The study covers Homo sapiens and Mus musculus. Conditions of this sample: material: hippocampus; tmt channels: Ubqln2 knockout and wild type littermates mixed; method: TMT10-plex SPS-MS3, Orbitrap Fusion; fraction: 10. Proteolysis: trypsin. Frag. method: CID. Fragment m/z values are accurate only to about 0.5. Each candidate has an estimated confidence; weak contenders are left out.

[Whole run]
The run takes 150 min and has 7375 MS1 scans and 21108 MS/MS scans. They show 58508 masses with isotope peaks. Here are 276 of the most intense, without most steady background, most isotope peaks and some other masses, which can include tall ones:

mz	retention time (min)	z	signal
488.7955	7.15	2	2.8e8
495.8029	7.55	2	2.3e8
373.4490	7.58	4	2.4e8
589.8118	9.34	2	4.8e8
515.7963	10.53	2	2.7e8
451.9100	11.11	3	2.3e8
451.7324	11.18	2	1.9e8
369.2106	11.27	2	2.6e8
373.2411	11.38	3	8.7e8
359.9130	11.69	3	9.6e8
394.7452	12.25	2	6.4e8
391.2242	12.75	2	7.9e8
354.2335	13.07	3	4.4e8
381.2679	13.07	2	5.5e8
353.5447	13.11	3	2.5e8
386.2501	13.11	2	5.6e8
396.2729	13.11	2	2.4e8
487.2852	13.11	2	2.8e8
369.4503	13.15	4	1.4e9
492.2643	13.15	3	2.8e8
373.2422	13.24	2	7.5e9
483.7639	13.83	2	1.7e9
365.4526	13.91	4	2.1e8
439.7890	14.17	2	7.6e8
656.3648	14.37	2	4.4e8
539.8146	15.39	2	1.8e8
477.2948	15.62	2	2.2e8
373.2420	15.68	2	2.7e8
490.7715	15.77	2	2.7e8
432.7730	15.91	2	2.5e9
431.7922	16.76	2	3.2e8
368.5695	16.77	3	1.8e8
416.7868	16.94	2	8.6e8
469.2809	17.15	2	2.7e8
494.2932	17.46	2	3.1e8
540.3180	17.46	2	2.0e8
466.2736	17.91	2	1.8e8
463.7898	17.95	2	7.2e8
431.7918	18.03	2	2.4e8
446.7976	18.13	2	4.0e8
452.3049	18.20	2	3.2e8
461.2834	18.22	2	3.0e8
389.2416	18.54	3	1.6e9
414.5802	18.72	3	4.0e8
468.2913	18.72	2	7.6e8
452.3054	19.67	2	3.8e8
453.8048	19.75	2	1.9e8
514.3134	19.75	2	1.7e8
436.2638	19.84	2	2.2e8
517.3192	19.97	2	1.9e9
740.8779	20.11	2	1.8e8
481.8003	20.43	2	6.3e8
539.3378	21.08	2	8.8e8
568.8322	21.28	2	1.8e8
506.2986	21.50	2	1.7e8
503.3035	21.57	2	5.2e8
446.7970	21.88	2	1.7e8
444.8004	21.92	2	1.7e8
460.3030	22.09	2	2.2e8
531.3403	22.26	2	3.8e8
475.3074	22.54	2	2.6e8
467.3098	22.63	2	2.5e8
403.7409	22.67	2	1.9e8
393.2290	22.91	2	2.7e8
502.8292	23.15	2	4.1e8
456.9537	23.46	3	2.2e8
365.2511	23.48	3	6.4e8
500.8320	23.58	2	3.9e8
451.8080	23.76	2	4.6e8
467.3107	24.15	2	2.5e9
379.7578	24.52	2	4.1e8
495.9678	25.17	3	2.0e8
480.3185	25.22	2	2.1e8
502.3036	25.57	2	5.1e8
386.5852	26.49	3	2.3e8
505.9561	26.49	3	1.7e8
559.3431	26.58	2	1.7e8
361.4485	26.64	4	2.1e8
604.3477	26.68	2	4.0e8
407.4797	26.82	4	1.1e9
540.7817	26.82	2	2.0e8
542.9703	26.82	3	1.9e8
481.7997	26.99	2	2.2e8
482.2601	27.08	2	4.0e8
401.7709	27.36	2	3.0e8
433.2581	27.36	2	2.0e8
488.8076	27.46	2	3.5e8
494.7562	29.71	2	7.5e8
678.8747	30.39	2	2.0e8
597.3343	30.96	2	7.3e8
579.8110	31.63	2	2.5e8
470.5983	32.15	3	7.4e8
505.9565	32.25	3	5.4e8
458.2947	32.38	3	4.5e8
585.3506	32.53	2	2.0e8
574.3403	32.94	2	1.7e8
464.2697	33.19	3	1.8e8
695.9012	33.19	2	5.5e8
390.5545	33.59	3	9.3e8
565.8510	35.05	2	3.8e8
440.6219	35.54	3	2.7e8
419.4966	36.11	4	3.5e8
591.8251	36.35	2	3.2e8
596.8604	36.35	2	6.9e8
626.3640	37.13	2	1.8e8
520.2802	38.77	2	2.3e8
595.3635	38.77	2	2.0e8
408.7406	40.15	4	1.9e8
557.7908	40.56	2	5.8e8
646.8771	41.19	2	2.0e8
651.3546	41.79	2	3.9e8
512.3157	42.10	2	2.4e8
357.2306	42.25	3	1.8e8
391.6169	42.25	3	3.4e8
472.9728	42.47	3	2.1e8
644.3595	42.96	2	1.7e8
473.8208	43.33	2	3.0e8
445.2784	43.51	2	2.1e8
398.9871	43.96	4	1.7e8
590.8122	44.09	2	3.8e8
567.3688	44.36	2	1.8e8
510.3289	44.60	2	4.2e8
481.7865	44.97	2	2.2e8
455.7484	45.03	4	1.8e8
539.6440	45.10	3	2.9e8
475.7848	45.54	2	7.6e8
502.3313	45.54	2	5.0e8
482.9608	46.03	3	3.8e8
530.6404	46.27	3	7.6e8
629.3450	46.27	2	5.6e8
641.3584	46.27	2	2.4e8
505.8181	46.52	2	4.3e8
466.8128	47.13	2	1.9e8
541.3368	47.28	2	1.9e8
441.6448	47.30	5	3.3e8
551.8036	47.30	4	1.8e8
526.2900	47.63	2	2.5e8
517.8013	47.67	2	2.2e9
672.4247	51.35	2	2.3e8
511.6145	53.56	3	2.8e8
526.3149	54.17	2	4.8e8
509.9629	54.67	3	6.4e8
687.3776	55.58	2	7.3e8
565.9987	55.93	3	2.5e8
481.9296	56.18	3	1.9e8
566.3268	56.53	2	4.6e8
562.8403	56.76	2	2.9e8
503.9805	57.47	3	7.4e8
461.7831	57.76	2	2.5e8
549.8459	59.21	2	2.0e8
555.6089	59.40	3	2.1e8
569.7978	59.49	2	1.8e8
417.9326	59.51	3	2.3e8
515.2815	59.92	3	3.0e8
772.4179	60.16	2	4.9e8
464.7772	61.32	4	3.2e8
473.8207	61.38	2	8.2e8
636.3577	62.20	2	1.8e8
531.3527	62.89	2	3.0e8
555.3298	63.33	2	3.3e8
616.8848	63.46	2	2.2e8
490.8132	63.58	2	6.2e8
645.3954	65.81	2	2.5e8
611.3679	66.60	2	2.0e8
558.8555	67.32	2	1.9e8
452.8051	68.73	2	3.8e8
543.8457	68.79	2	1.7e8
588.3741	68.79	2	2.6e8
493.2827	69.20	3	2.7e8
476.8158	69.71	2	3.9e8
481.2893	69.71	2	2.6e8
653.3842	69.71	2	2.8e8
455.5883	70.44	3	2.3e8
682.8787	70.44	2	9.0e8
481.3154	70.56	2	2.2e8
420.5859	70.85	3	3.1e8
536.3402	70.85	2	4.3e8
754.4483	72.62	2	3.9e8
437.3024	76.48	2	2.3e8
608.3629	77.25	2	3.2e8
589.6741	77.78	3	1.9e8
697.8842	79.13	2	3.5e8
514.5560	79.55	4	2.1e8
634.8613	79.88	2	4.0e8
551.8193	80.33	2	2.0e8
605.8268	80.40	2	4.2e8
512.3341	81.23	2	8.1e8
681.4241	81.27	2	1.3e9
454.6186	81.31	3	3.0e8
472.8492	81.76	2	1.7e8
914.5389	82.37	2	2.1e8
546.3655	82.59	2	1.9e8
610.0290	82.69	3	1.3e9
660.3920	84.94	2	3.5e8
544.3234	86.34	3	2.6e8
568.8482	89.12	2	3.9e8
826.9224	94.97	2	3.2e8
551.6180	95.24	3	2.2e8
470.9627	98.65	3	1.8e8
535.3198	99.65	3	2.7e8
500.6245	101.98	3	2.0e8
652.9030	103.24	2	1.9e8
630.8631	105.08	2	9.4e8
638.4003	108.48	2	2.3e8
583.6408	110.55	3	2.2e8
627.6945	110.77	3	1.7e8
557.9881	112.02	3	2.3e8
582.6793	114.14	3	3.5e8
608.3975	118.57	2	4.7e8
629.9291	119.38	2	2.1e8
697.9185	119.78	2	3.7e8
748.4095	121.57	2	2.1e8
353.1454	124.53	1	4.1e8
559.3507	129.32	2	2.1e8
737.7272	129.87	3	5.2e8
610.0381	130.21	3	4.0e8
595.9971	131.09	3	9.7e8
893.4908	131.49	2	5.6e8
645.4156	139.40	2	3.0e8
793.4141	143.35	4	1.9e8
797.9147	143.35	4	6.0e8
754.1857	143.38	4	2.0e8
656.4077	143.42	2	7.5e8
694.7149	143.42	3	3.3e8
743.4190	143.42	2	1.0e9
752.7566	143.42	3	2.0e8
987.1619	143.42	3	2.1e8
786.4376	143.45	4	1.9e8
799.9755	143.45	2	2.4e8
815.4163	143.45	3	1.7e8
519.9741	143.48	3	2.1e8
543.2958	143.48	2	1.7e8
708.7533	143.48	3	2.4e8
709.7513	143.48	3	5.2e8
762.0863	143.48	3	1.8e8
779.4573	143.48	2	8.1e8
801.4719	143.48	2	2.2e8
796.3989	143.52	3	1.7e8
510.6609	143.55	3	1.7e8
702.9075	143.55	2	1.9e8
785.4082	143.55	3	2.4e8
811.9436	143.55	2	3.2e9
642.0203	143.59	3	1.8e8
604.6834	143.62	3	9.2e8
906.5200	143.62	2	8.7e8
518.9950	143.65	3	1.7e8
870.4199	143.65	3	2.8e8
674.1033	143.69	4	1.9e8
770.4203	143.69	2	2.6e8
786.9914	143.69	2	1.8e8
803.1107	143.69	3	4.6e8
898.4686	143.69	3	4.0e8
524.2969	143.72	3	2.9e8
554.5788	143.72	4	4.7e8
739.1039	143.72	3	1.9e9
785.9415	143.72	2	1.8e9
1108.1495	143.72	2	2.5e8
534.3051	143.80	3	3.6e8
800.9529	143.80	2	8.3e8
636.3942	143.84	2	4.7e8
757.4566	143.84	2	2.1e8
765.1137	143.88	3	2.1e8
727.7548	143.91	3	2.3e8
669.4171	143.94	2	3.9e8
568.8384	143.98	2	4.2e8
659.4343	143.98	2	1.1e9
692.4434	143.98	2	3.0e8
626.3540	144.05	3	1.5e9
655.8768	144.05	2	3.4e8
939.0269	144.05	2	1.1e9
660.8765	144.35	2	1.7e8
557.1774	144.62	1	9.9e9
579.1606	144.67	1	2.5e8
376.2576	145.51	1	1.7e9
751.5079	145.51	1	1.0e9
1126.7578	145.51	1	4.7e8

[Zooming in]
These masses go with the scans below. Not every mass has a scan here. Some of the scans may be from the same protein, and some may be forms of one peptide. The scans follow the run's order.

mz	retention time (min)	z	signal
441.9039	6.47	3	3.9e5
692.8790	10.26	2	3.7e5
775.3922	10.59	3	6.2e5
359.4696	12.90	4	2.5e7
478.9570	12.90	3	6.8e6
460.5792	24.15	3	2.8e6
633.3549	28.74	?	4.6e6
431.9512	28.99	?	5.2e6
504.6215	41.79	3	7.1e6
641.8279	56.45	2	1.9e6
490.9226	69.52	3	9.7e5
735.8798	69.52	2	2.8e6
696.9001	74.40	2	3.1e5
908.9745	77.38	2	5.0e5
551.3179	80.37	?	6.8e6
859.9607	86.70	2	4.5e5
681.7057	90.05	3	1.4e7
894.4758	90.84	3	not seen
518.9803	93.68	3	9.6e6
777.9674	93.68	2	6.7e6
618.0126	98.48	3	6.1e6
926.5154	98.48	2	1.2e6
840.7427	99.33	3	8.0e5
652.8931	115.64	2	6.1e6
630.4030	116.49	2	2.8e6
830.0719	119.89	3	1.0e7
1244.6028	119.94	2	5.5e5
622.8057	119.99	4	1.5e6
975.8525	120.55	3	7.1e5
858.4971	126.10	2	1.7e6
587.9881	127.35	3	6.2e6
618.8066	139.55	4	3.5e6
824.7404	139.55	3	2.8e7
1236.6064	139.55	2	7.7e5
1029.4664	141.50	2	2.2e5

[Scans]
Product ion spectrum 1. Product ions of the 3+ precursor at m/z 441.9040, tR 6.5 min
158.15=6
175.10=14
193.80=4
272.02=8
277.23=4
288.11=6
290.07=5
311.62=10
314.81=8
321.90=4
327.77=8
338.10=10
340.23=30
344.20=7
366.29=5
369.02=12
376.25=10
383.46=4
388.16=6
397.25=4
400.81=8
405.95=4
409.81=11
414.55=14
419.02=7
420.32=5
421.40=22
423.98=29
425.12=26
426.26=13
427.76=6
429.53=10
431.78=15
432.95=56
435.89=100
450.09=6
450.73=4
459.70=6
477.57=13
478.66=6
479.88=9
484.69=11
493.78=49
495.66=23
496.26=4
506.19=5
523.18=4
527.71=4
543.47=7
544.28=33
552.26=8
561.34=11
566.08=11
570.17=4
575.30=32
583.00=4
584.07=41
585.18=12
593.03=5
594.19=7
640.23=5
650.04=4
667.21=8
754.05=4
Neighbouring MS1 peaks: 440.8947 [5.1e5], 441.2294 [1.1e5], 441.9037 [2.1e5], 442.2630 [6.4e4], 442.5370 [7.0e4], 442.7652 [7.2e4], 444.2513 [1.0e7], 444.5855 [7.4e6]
Sequences that fit: {"(tmt)-RPSSGNASYR": "very high"}
Fragment matches: {"175.10": "y1", "338.10": "y2", "414.55": "b6++", "421.40": "y8++", "435.89": "precursor-H2O+++", "484.69": "b8-H2O++", "493.78": "b8++", "496.26": "y4", "552.26": "b3-H2O", "570.17": "b3", "575.30": "b9++", "667.21": "y6"}

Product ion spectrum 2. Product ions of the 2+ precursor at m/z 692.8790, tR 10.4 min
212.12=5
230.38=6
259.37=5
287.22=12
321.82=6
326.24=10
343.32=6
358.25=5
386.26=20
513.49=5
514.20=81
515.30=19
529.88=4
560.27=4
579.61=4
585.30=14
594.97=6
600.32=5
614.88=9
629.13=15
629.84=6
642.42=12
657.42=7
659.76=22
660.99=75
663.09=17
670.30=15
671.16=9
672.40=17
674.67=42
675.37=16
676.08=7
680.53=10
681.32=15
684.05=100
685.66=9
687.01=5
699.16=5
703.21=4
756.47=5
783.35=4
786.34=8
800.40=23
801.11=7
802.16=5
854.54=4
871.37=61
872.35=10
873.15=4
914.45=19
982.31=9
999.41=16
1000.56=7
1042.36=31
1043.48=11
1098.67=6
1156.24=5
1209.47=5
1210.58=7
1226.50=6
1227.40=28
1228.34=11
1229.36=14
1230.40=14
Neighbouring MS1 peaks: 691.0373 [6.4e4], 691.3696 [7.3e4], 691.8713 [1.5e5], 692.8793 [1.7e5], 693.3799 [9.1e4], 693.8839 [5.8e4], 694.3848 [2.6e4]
Sequences that fit: {"(tmt)-GVQAGGSQQPAR": "very high"}
Fragment matches: {"287.22": "b1", "326.24": "y3-NH3", "358.25": "a2", "386.26": "b2", "514.20": "b3", "515.30": "b3 isotope", "585.30": "b4", "642.42": "b5", "681.32": "b6-H2O", "684.05": "precursor-H2O++", "783.35": "y8-NH3", "786.34": "b7", "800.40": "y8", "871.37": "y9", "872.35": "y9 isotope", "914.45": "b8", "999.41": "y10", "1000.56": "y10 isotope", "1042.36": "b9", "1043.48": "b9 isotope", "1098.67": "y11", "1210.58": "b11"}

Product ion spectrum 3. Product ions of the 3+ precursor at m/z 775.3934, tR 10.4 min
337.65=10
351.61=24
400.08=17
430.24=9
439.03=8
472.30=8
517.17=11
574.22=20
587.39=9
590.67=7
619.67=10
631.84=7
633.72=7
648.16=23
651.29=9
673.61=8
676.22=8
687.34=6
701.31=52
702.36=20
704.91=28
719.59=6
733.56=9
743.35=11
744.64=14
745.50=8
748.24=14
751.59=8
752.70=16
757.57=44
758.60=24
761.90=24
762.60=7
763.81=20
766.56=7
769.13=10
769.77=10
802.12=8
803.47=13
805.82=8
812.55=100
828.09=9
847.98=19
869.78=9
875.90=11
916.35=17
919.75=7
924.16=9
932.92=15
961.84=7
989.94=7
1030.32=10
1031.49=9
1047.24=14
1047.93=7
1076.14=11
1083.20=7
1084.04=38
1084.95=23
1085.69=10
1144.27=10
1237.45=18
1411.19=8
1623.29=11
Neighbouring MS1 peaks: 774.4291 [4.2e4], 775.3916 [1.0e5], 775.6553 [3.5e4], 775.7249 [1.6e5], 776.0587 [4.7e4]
Sequences that fit: {"(tmt)-K(tmt)NPPGGGGGGGGGGGGGGGGGGGGGGR": "very high"}
Fragment matches: {"400.08": "b3++", "430.24": "y13++", "517.17": "y7", "574.22": "y8", "587.39": "b1", "590.67": "b9++", "619.67": "b10++", "648.16": "b11++", "676.22": "b12++", "701.31": "b2", "702.36": "b2 isotope", "704.91": "b13++", "733.56": "b14++", "761.90": "b15++", "763.81": "y24++", "802.12": "y12", "812.55": "y25++", "869.78": "y26++", "875.90": "b19++", "916.35": "y14", "932.92": "b21++", "961.84": "b22++", "989.94": "b23++", "1030.32": "y16", "1047.24": "b25++", "1144.27": "y18", "1237.45": "b10"}

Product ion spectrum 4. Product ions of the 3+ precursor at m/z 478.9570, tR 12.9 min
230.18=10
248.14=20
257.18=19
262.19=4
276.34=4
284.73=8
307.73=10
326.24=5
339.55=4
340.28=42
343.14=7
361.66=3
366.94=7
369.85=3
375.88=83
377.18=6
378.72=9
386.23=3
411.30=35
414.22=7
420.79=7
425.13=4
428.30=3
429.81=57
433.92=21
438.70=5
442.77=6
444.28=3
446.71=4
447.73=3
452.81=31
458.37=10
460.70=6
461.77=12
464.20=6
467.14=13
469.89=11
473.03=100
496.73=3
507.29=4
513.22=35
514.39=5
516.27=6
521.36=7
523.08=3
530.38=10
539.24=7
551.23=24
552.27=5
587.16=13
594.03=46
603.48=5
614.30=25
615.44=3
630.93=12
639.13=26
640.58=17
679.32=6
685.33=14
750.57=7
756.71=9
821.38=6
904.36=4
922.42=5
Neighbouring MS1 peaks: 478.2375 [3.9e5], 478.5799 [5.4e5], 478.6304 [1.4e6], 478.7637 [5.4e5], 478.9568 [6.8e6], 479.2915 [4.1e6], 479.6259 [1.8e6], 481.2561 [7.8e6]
Sequences that fit: {"(tmt)-AIHQAATHK(tmt)": "very high"}
Fragment matches: {"257.18": "y2++", "307.73": "y3++", "340.28": "b4++", "343.14": "y4++", "375.88": "b5++", "378.72": "y5++", "386.23": "a2", "411.30": "b6++", "414.22": "b2", "442.77": "y6++", "452.81": "b7-H2O++", "461.77": "b7++", "473.03": "precursor-H2O+++", "513.22": "y2", "514.39": "y2 isotope", "530.38": "b8++", "551.23": "b3", "552.27": "b3 isotope", "614.30": "y3", "615.44": "y3 isotope", "679.32": "b4", "685.33": "y4", "821.38": "b6", "922.42": "b7"}

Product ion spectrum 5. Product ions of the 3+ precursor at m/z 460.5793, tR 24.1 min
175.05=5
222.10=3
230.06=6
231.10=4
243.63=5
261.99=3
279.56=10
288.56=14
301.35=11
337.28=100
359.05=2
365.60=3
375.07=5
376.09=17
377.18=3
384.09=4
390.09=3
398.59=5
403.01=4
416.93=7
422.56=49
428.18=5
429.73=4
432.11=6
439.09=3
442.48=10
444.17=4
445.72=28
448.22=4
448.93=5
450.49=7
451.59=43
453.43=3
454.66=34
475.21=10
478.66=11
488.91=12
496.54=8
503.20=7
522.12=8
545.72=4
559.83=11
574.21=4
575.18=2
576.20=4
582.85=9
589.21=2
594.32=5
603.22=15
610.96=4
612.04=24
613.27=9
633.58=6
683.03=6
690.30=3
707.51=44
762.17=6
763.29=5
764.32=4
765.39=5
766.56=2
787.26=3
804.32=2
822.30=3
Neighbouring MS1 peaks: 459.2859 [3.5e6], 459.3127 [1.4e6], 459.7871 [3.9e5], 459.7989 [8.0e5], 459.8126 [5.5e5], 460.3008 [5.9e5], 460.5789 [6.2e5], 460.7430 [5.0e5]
Sequences that fit: {"(tmt)-GRDN(deam)GQFLSR": "very high"}
Fragment matches: {"175.05": "y1", "279.56": "b3++", "337.28": "b4++", "454.66": "precursor-H2O+++", "559.83": "b8++", "603.22": "b9++", "707.51": "y6", "822.30": "y7"}

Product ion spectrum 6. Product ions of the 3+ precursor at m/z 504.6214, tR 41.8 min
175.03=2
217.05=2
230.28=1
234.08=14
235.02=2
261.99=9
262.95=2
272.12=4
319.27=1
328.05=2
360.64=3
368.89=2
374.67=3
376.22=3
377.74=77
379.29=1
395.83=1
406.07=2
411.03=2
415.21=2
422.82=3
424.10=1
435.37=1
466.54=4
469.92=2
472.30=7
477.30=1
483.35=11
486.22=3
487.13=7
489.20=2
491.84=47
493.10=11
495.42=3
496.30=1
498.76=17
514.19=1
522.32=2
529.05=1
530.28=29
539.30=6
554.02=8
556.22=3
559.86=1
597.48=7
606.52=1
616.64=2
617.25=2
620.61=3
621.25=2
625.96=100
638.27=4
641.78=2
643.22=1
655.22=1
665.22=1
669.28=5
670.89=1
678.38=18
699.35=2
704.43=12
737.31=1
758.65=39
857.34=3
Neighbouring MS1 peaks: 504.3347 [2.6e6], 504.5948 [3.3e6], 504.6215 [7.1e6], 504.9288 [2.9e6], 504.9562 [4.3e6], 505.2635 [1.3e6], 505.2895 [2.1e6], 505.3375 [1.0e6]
Sequences that fit: {"(tmt)-GQDLDVVQRPR": "very high"}
Fragment matches: {"272.12": "y2", "377.74": "y6++", "469.92": "b7-H2O++", "491.84": "y8++", "498.76": "precursor-H2O+++", "530.28": "b3", "539.30": "y4-NH3", "556.22": "y4", "669.28": "b10++", "758.65": "b5", "857.34": "b6"}

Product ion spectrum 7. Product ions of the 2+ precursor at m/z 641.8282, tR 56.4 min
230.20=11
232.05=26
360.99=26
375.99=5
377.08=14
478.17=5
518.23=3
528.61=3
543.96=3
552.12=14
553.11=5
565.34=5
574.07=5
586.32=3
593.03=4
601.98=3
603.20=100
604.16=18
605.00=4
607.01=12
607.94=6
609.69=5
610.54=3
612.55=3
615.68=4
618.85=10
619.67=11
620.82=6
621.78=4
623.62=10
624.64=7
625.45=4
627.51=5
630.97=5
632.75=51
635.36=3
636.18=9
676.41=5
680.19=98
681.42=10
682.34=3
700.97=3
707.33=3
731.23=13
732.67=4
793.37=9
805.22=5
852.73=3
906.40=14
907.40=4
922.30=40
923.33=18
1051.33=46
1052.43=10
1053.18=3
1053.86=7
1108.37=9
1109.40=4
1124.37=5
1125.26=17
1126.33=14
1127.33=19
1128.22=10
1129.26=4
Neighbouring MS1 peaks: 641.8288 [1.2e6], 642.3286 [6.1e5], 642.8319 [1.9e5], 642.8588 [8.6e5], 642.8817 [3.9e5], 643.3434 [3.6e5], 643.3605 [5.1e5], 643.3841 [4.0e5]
Sequences that fit: {"(tmt)-FTSDLEEGR": "very high"}
Fragment matches: {"232.05": "y2", "360.99": "y3", "377.08": "b1", "478.17": "b2", "603.20": "y5", "604.16": "y5 isotope", "632.75": "precursor-H2O++", "680.19": "b4", "793.37": "b5", "805.22": "y7", "906.40": "y8", "907.40": "y8 isotope", "922.30": "b6", "923.33": "b6 isotope", "1051.33": "b7", "1052.43": "b7 isotope", "1108.37": "b8", "1109.40": "b8 isotope"}

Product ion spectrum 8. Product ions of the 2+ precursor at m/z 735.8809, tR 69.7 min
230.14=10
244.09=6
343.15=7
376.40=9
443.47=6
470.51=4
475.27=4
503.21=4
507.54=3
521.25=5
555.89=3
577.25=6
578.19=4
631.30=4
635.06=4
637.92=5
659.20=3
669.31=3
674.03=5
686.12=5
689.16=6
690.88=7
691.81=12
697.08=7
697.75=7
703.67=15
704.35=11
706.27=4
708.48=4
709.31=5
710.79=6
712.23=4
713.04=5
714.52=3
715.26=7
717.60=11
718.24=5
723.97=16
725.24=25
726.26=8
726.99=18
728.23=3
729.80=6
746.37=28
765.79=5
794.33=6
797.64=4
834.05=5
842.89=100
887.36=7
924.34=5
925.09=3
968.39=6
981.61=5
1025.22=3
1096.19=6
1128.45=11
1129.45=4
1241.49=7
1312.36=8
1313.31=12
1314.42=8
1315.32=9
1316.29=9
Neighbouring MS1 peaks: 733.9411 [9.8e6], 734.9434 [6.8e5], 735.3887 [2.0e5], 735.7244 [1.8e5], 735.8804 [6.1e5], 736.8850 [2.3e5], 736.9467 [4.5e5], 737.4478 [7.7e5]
Sequences that fit: {"(tmt)-LC(cam)QDSMMK(tmt)": "very high"}
Fragment matches: {"343.15": "b1", "376.40": "y1", "475.27": "a2", "503.21": "b2", "631.30": "b3", "725.24": "y4", "726.26": "y4 isotope", "726.99": "precursor-H2O++", "746.37": "b4", "968.39": "y6", "1128.45": "y7", "1129.45": "y7 isotope"}

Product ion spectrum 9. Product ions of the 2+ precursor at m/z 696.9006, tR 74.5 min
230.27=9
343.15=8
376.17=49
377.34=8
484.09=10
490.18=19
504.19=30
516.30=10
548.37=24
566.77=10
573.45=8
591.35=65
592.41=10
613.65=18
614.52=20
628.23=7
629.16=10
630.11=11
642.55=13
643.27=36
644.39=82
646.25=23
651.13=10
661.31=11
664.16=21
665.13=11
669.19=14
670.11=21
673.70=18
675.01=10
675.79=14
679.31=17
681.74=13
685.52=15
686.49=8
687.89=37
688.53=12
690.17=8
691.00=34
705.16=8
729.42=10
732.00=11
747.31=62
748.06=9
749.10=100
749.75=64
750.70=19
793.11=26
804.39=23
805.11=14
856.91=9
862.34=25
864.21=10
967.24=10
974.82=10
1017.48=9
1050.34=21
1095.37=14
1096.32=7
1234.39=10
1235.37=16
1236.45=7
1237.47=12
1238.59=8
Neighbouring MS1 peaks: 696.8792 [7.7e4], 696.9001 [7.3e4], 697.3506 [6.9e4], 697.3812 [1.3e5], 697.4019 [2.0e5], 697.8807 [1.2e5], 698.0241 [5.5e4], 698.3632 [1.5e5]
Sequences that fit: {"(tmt)-LSVDC(cam)VNK(tmt)": "very high"}
Fragment matches: {"343.15": "b1", "376.17": "y1", "377.34": "y1 isotope", "490.18": "y2", "644.39": "b4", "687.89": "precursor-H2O++", "749.10": "y4", "804.39": "b5", "864.21": "y5", "1017.48": "b7", "1050.34": "y7"}

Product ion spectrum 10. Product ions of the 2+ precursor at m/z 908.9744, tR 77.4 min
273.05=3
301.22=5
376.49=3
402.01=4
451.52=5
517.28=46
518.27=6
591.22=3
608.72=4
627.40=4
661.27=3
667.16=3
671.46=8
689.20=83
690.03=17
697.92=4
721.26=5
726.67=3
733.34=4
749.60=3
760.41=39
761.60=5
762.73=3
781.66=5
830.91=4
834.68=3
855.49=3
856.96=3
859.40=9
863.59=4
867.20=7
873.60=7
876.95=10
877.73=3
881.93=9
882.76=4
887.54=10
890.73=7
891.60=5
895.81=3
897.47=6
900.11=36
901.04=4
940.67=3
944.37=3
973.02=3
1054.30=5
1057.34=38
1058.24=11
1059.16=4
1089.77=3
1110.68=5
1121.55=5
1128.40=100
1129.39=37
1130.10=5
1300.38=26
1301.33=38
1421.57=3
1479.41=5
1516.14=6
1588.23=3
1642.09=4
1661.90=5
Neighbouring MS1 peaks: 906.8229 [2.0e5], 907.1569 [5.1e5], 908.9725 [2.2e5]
Sequences that fit: {"(tmt)-ATDGDAPPNANILYR": "very high"}
Fragment matches: {"273.05": "a1", "402.01": "b2", "517.28": "b3", "518.27": "b3 isotope", "689.20": "b5", "690.03": "b5 isotope", "760.41": "b6", "761.60": "b6 isotope", "900.11": "precursor-H2O++", "1057.34": "y9", "1058.24": "y9 isotope", "1128.40": "y10", "1129.39": "y10 isotope", "1300.38": "y12", "1479.41": "b13"}

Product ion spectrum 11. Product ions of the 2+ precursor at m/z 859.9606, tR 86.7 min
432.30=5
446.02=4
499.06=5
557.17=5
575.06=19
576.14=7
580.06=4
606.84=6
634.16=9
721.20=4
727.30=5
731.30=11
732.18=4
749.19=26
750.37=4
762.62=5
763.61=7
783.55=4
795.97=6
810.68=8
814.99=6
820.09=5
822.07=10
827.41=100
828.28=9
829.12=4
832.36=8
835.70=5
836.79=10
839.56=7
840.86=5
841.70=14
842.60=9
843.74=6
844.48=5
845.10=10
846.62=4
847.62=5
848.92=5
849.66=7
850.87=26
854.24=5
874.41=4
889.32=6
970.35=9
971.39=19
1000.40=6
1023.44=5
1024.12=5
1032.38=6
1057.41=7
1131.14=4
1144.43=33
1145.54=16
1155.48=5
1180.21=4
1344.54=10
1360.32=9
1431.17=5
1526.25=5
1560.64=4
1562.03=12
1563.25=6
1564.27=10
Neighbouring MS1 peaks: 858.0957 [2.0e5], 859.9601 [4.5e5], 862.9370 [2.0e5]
Sequences that fit: {"(tmt)-ESESSPGQLSISLR": "very high"}
Fragment matches: {"446.02": "b2", "575.06": "b3", "576.14": "b3 isotope", "634.16": "a4", "721.20": "a5", "731.30": "b5-H2O", "749.19": "b5", "750.37": "b5 isotope", "850.87": "precursor-H2O++", "970.35": "y9", "1057.41": "y10", "1144.43": "y11", "1145.54": "y11 isotope", "1344.54": "b11", "1360.32": "y13"}

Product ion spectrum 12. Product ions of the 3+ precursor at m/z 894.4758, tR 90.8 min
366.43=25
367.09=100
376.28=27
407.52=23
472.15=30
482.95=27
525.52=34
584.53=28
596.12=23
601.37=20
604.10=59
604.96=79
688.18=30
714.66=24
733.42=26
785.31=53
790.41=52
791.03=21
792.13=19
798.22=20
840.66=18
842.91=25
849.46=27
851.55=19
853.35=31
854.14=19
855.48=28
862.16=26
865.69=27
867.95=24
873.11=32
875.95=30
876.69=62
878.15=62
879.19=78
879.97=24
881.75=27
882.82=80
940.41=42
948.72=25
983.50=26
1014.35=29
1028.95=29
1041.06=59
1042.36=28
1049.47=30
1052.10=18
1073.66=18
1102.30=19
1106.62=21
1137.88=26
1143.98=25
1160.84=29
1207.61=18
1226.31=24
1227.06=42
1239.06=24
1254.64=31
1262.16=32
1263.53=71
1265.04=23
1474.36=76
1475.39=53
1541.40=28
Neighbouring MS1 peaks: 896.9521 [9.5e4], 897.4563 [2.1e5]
Sequences that fit: {"(tmt)-LEEALSTEGAEDTGNSDK(tmt)K(tmt)": "very high"}
Fragment matches: {"367.09": "y2++", "376.28": "y1", "472.15": "b2", "525.52": "y5++", "601.37": "b3", "604.10": "y13+++ or y7++", "733.42": "y2", "785.31": "b5", "790.41": "y11++", "948.72": "y14++", "1041.06": "y16++", "1049.47": "y5", "1102.30": "b8", "1106.62": "y6", "1207.61": "y7"}

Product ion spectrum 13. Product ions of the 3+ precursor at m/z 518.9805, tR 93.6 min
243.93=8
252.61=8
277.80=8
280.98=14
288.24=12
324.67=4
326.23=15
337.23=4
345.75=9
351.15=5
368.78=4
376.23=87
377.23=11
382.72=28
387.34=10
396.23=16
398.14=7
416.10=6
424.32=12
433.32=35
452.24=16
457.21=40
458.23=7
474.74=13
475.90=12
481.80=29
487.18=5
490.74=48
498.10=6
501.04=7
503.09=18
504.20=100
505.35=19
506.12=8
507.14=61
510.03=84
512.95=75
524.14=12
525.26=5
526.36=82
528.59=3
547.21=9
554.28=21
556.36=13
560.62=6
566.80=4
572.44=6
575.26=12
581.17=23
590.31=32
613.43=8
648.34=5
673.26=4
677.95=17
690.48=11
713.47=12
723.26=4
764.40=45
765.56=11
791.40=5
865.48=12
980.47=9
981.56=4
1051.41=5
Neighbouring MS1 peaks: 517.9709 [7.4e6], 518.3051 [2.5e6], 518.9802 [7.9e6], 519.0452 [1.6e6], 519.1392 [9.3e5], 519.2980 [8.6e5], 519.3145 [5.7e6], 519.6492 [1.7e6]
Sequences that fit: {"(tmt)-NLPPLTDAQK(tmt)": "very high"}
Fragment matches: {"252.61": "y2++", "277.80": "b3++", "288.24": "y3++", "345.75": "y4++", "376.23": "y1", "377.23": "y1 isotope", "382.72": "b5++", "387.34": "y5-H2O++", "396.23": "y5++", "424.32": "b6-H2O++", "433.32": "b6++", "457.21": "b2", "458.23": "b2 isotope", "481.80": "b7-H2O++", "487.18": "y2-NH3", "490.74": "b7++", "504.20": "y2", "505.35": "y2 isotope", "512.95": "precursor-H2O+++", "526.36": "b8++ or a3", "554.28": "b3", "575.26": "y3", "590.31": "b9++", "673.26": "y4-NH3", "690.48": "y4", "764.40": "b5", "765.56": "b5 isotope", "791.40": "y5", "865.48": "b6", "980.47": "b7", "981.56": "b7 isotope", "1051.41": "b8"}

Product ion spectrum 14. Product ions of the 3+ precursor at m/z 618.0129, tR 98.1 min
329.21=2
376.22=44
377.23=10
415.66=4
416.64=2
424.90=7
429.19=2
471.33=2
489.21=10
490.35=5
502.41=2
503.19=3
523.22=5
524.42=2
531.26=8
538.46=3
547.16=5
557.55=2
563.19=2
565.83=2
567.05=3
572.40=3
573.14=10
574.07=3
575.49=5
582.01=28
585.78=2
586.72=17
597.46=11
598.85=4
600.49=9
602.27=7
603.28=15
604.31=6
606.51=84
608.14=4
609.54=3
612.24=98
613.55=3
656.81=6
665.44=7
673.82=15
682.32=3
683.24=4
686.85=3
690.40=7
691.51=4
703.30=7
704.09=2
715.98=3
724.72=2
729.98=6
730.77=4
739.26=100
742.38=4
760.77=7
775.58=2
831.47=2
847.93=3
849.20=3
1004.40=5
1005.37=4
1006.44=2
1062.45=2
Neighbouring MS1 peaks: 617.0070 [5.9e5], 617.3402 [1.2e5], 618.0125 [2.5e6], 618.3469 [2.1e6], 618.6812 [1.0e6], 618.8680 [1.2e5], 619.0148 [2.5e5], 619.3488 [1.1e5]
Sequences that fit: {"(tmt)-VSGTEGPFGTSNIK(tmt)": "very high"}
Fragment matches: {"329.21": "b1", "376.22": "y1", "377.23": "y1 isotope", "429.19": "b7++", "471.33": "y2-H2O", "489.21": "y2", "531.26": "b9++", "573.14": "b10-H2O++ or b10-NH3++", "582.01": "b10++", "603.28": "y3", "604.31": "y3 isotope", "612.24": "precursor-H2O+++", "673.82": "b12-H2O++ or b12-NH3++", "703.30": "b5", "739.26": "b13++", "1004.40": "b8"}

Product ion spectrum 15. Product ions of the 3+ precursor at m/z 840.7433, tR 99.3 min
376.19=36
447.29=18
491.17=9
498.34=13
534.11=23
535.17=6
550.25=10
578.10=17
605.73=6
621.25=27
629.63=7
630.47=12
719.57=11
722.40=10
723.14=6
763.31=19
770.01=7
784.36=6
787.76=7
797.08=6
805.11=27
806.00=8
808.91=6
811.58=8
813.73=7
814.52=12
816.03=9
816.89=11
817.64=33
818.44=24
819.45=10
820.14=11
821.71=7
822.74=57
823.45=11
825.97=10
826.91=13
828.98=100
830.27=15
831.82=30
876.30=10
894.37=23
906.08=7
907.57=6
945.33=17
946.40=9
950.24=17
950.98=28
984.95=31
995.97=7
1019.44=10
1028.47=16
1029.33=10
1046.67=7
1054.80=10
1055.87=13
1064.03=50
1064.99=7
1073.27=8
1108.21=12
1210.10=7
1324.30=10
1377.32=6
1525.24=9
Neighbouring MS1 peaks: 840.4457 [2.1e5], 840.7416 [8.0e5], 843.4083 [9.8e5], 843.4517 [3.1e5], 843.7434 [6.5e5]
Sequences that fit: {"(tmt)-DSVVWEYTDNSTGDTSSAK(tmt)": "very high"}
Fragment matches: {"376.19": "y1", "447.29": "y2", "498.34": "y8++", "534.11": "y3", "535.17": "y3 isotope", "621.25": "y4", "719.57": "b10++", "722.40": "y5", "763.31": "b11++", "813.73": "b12++", "876.30": "y7-H2O", "894.37": "y7", "945.33": "b6", "946.40": "b6 isotope", "950.24": "b15++", "984.95": "b16-H2O++", "1028.47": "b17-H2O++", "1064.03": "b18-H2O++", "1073.27": "b18++"}

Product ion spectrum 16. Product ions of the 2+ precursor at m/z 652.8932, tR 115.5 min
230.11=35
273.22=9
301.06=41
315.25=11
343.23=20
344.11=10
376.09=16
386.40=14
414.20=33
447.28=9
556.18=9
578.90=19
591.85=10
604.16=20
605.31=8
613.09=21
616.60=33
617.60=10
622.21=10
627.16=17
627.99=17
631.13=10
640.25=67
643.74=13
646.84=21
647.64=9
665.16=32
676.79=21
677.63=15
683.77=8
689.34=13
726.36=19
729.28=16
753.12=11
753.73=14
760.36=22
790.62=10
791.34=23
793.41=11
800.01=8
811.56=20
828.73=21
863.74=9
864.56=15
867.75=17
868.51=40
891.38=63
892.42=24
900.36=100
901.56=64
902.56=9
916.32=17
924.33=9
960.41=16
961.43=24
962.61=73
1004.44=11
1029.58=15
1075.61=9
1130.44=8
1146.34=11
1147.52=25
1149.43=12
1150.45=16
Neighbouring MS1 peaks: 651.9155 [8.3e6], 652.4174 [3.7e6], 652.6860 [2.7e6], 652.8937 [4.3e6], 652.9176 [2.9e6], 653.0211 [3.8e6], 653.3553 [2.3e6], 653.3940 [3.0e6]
Sequences that fit: {"(tmt)-AIPEIYLTR": "very high"}
Fragment matches: {"301.06": "b1", "414.20": "b2", "622.21": "b4-H2O", "640.25": "b4", "643.74": "precursor-H2O++", "665.16": "y5", "891.38": "y7", "892.42": "y7 isotope", "916.32": "b6", "1004.44": "y8", "1029.58": "b7"}

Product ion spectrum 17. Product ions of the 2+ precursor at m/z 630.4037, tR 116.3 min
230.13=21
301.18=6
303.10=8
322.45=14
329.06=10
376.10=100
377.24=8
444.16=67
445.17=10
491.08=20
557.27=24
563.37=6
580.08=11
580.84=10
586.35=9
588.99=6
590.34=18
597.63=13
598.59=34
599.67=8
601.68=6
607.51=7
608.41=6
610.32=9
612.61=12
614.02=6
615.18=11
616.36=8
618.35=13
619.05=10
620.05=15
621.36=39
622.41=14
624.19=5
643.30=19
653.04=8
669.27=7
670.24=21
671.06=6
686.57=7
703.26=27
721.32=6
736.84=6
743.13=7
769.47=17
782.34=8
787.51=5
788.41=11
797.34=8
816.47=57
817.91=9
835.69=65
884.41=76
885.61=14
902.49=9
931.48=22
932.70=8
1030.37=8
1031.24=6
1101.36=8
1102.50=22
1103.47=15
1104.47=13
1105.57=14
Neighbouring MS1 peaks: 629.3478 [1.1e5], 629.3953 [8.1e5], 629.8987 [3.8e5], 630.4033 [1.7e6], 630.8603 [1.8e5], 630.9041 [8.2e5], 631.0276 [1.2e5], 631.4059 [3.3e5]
Sequences that fit: {"(tmt)-VDILVDK(tmt)": "very high"}
Fragment matches: {"301.18": "a1", "329.06": "b1", "376.10": "y1", "377.24": "y1 isotope", "444.16": "b2", "445.17": "b2 isotope", "491.08": "y2", "557.27": "b3", "590.34": "y3", "621.36": "precursor-H2O++", "670.24": "b4", "671.06": "b4 isotope", "703.26": "y4", "769.47": "b5", "816.47": "y5", "884.41": "b6", "931.48": "y6"}

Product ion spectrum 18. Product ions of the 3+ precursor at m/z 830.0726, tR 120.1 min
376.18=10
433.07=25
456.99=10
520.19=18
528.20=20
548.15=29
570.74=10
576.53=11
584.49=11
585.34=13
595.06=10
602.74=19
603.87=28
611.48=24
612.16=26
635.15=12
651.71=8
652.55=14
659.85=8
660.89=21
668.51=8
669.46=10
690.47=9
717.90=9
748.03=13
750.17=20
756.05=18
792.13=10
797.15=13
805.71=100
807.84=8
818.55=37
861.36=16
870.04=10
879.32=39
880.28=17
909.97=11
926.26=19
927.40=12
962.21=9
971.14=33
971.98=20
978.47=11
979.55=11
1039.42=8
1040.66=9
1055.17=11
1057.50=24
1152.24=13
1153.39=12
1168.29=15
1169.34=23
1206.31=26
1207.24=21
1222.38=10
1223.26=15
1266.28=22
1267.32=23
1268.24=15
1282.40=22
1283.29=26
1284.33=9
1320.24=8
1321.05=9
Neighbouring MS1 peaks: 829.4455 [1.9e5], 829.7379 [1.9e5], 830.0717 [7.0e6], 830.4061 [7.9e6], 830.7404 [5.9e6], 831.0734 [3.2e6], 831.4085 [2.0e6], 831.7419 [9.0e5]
Sequences that fit: {"(tmt)-YDATM(ox)VEINPMVEDSDGK(tmt)": "high"}
Fragment matches: {"376.18": "y1", "433.07": "y2", "548.15": "y3", "603.87": "y9++", "635.15": "y4", "660.89": "y10++", "750.17": "y5", "805.71": "b12++", "879.32": "y6", "880.28": "y6 isotope", "926.26": "b6", "971.14": "b15++", "1206.31": "y9", "1207.24": "y9 isotope", "1282.40": "b9"}

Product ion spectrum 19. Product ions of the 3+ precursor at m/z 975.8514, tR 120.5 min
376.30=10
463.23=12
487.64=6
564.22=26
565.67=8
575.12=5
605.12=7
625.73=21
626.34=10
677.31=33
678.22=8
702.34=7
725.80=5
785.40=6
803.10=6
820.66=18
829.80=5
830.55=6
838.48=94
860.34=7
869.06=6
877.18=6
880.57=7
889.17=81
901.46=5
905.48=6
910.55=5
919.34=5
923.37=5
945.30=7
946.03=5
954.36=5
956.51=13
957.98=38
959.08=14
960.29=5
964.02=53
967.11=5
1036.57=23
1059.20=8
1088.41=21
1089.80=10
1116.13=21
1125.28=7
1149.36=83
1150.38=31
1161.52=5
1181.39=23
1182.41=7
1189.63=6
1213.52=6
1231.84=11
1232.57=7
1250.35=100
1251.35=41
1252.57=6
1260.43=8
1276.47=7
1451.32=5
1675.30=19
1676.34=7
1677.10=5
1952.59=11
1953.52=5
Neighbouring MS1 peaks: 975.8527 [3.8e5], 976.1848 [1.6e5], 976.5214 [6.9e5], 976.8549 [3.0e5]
Sequences that fit: {"(tmt)-NSSSSGSSLLTPQSSSTNPSLLTSK(tmt)": "very high"}
Fragment matches: {"376.30": "y1", "463.23": "y2", "487.64": "y7++", "564.22": "y3", "605.12": "b4", "625.73": "b11++", "677.31": "y4", "678.22": "y4 isotope", "725.80": "y12++", "838.48": "y14++", "869.06": "b16++", "889.17": "y15++", "910.55": "b17-H2O++", "919.34": "b17++", "923.37": "b8", "945.30": "y16++", "956.51": "y7-H2O", "1036.57": "b9 or y18-H2O++", "1088.41": "y8", "1116.13": "b21-H2O++", "1125.28": "b21++", "1149.36": "b10", "1150.38": "b10 isotope", "1181.39": "b22++", "1189.63": "y9", "1231.84": "b23++", "1250.35": "b11", "1251.35": "b11 isotope", "1276.47": "y10"}

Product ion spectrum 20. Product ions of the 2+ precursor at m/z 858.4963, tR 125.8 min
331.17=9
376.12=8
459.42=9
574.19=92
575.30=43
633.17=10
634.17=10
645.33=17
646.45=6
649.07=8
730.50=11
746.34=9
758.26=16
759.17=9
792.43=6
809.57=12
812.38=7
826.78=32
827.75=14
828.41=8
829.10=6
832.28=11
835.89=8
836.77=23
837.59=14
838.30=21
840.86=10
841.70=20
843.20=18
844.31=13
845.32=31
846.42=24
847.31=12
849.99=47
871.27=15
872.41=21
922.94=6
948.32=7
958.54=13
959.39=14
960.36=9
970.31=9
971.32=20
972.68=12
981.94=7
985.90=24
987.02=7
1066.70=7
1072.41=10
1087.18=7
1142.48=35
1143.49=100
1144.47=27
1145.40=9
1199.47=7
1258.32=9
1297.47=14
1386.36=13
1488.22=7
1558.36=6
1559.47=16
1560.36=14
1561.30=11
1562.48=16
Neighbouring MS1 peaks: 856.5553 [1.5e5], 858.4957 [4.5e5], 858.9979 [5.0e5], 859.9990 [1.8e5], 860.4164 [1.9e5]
Sequences that fit: {"(tmt)-TQDALIVLNVSGTR": "very high"}
Fragment matches: {"331.17": "b1", "574.19": "b3", "575.30": "b3 isotope", "633.17": "y6", "645.33": "b4", "646.45": "b4 isotope", "746.34": "y7", "758.26": "b5", "759.17": "b5 isotope", "828.41": "y8-NH3", "845.32": "y8", "871.27": "b6", "958.54": "y9", "970.31": "b7", "1066.70": "b8-NH3", "1142.48": "y11"}

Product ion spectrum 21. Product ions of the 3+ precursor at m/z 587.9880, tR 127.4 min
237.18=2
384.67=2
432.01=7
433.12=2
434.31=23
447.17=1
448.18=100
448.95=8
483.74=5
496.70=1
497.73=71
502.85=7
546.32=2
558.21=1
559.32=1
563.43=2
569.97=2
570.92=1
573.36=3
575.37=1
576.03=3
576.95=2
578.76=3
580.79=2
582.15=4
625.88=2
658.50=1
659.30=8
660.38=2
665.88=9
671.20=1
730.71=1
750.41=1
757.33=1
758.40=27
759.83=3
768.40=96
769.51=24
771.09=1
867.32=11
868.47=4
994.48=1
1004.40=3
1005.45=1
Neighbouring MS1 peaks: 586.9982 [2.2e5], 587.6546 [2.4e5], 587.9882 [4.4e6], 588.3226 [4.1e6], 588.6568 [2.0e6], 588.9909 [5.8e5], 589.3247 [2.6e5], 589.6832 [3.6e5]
Sequences that fit: {"(tmt)-SDVQVHVPTFTFR": "very high"}
Fragment matches: {"384.67": "y6++", "432.01": "b2", "433.12": "b2 isotope", "434.31": "y7++", "448.18": "b6++", "497.73": "b7++", "502.85": "y8++", "546.32": "b8++", "582.15": "precursor-H2O+++", "659.30": "b4", "660.38": "b4 isotope", "665.88": "y11++", "758.40": "b5", "768.40": "y6", "769.51": "y6 isotope", "867.32": "y7", "868.47": "y7 isotope", "994.48": "b7", "1004.40": "y8", "1005.45": "y8 isotope"}

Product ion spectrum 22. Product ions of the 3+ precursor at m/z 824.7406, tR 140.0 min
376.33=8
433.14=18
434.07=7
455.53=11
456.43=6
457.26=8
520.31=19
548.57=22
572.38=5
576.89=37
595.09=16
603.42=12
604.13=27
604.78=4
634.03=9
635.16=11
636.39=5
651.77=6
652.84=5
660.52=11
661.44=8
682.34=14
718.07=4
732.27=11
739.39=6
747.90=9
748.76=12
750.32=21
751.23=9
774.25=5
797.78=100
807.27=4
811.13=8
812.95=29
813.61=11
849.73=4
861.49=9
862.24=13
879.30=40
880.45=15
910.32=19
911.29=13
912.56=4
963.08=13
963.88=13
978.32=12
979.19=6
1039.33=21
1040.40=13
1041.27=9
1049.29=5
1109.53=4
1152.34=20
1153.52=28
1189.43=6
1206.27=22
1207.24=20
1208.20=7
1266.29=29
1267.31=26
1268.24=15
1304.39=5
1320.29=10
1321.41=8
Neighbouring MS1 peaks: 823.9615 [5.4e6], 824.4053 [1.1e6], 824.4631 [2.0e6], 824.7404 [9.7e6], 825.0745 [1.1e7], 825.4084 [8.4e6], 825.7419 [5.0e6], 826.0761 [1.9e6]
Compared with scan 18, the neutral mass is about 16.00 Da lighter. The peaks in common include scan 18's y1, y2, y4, y5, y6, y9, y9++ and y10++. Moved by the same mass, divided by the ion's charge: that scan's b6 to 910.32, b9 to 1266.29, b12++ to 797.78, b15++ to 963.08.
Sequences that fit: {"(tmt)-YDATMVEINPMVEDSDGK(tmt)": "very high"}
Fragment matches: {"376.33": "y1", "433.14": "y2", "434.07": "y2 isotope", "576.89": "b8++", "604.13": "y9++", "634.03": "b9++", "635.16": "y4", "651.77": "y10-H2O++", "660.52": "y10++", "682.34": "b10++", "732.27": "y5-H2O", "747.90": "b11++", "750.32": "y5", "751.23": "y5 isotope", "797.78": "b12++", "811.13": "b5", "862.24": "y6-NH3 or b13++", "879.30": "y6", "880.45": "y6 isotope", "910.32": "b6", "911.29": "b6 isotope", "963.08": "b15++", "978.32": "y7", "979.19": "y7 isotope", "1039.33": "b7", "1109.53": "y8", "1152.34": "b8", "1189.43": "y9-NH3", "1206.27": "y9", "1207.24": "y9 isotope", "1266.29": "b9", "1267.31": "b9 isotope"}

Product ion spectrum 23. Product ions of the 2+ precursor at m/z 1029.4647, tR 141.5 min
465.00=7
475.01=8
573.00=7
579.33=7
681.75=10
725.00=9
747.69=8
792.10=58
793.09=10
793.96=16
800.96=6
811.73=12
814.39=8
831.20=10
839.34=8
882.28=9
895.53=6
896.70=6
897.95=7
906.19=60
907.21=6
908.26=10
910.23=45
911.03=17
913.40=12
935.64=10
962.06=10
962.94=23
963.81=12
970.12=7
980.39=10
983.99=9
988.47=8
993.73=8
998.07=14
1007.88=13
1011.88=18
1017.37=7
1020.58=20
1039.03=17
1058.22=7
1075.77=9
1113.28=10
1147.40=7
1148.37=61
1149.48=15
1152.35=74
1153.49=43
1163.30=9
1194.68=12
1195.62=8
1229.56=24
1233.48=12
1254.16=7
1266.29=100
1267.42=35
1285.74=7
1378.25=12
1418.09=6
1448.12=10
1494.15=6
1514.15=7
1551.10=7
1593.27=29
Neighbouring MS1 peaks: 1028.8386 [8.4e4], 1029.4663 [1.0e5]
Against scan 22, the neutral mass is about 414.29 Da lighter. The peaks in common include scan 22's b6, b8 and b9. Moved by the same mass: that scan's y6 to 465.00 (y4 here), y9 to 792.10 (y7 here).
Sequences that fit: {"(tmt)-YDATMVEINPMVEDSD": "very high"}
Fragment matches: {"465.00": "y4", "579.33": "b3", "792.10": "y7", "882.28": "a6", "906.19": "y8", "907.21": "y8 isotope", "910.23": "b6", "911.03": "b6 isotope", "1020.58": "precursor-H2O++", "1148.37": "y10", "1149.48": "y10 isotope", "1152.35": "b8", "1153.49": "b8 isotope", "1266.29": "b9", "1267.42": "b9 isotope", "1378.25": "y12"}

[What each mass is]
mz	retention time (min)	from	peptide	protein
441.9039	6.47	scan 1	(tmt)-RPSSGNASYR	a variant or close relative of Dst
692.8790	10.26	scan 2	(tmt)-GVQAGGSQQPAR	Rin1
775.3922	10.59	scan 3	(tmt)-K(tmt)NPPGGGGGGGGGGGGGGGGGGGGGGR	Epb41l1
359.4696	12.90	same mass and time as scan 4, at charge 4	(tmt)-AIHQAATHK(tmt)	Rin1
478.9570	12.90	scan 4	(tmt)-AIHQAATHK(tmt)	Rin1
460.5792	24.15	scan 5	(tmt)-GRDN(deam)GQFLSR	ADAP1
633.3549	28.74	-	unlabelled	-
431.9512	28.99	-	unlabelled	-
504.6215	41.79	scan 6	(tmt)-GQDLDVVQRPR	Plxnb1
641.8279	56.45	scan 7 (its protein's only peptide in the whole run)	(tmt)-FTSDLEEGR	Sipa1l2 (rests on one peptide)
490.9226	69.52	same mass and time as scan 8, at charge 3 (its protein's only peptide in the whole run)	(tmt)-LC(cam)QDSMMK(tmt)	Dab1 (rests on one peptide)
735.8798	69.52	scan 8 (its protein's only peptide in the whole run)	(tmt)-LC(cam)QDSMMK(tmt)	Dab1 (rests on one peptide)
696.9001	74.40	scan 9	(tmt)-LSVDC(cam)VNK(tmt)	Synpr
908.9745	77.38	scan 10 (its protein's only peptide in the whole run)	(tmt)-ATDGDAPPNANILYR	Celsr2 (rests on one peptide)
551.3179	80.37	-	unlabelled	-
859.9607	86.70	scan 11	(tmt)-ESESSPGQLSISLR	Abl2
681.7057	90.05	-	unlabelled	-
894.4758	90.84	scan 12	(tmt)-LEEALSTEGAEDTGNSDK(tmt)K(tmt)	Ppm1g
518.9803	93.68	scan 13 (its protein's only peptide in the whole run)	(tmt)-NLPPLTDAQK(tmt)	Cops7a (rests on one peptide)
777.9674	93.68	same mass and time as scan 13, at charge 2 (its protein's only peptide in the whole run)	(tmt)-NLPPLTDAQK(tmt)	Cops7a (rests on one peptide)
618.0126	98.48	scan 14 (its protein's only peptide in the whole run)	(tmt)-VSGTEGPFGTSNIK(tmt)	Nisch (rests on one peptide)
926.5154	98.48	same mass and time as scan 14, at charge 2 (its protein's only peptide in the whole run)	(tmt)-VSGTEGPFGTSNIK(tmt)	Nisch (rests on one peptide)
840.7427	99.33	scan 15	(tmt)-DSVVWEYTDNSTGDTSSAK(tmt)	Tut7
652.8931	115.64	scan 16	(tmt)-AIPEIYLTR	Plxnb1 (or a close relative)
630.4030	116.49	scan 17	(tmt)-VDILVDK(tmt)	Epb41l1
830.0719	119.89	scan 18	(tmt)-YDATM(ox)VEINPMVEDSDGK(tmt)	Sucla2
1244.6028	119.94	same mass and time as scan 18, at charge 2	(tmt)-YDATM(ox)VEINPMVEDSDGK(tmt)	Sucla2
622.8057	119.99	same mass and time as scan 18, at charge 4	(tmt)-YDATM(ox)VEINPMVEDSDGK(tmt)	Sucla2
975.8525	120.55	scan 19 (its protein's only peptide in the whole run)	(tmt)-NSSSSGSSLLTPQSSSTNPSLLTSK(tmt)	Cdkn2aip (rests on one peptide)
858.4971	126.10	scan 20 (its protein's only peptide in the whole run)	(tmt)-TQDALIVLNVSGTR	Kcnd2 (rests on one peptide)
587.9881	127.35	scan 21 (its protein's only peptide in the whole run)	(tmt)-SDVQVHVPTFTFR	Prkra (rests on one peptide)
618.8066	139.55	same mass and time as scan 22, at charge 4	(tmt)-YDATMVEINPMVEDSDGK(tmt)	Sucla2
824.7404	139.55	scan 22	(tmt)-YDATMVEINPMVEDSDGK(tmt)	Sucla2
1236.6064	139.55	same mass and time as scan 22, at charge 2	(tmt)-YDATMVEINPMVEDSDGK(tmt)	Sucla2
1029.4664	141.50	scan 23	(tmt)-YDATMVEINPMVEDSD	Sucla2

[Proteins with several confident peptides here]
- Scans 2 and 4: 2 peptides of Ras and Rab interactor 1 (Rin1, Q921Q7). These scans cover residues 42-53 and 152-160 of its 763 residues.
- Scans 3 and 17: 2 peptides of Erythrocyte membrane protein band 4.1 like 1 (Epb41l1, E9PV14). These scans cover residues 602-608 and 893-919 of its 1556 residues.
- Scans 6 and 16: 2 peptides of Plexin-B1 (Plxnb1, Q8CJH3). These scans cover residues 1272-1282 and 1897-1905 of its 2119 residues. 1 of the peptides could also come from a close relative.
- Scans 18, 22 and 23: 2 peptides of Succinate--CoA ligase [ADP-forming] subunit beta, mitochondrial (Sucla2, Q9Z2I9). These scans cover residues 250-267 of its 463 residues.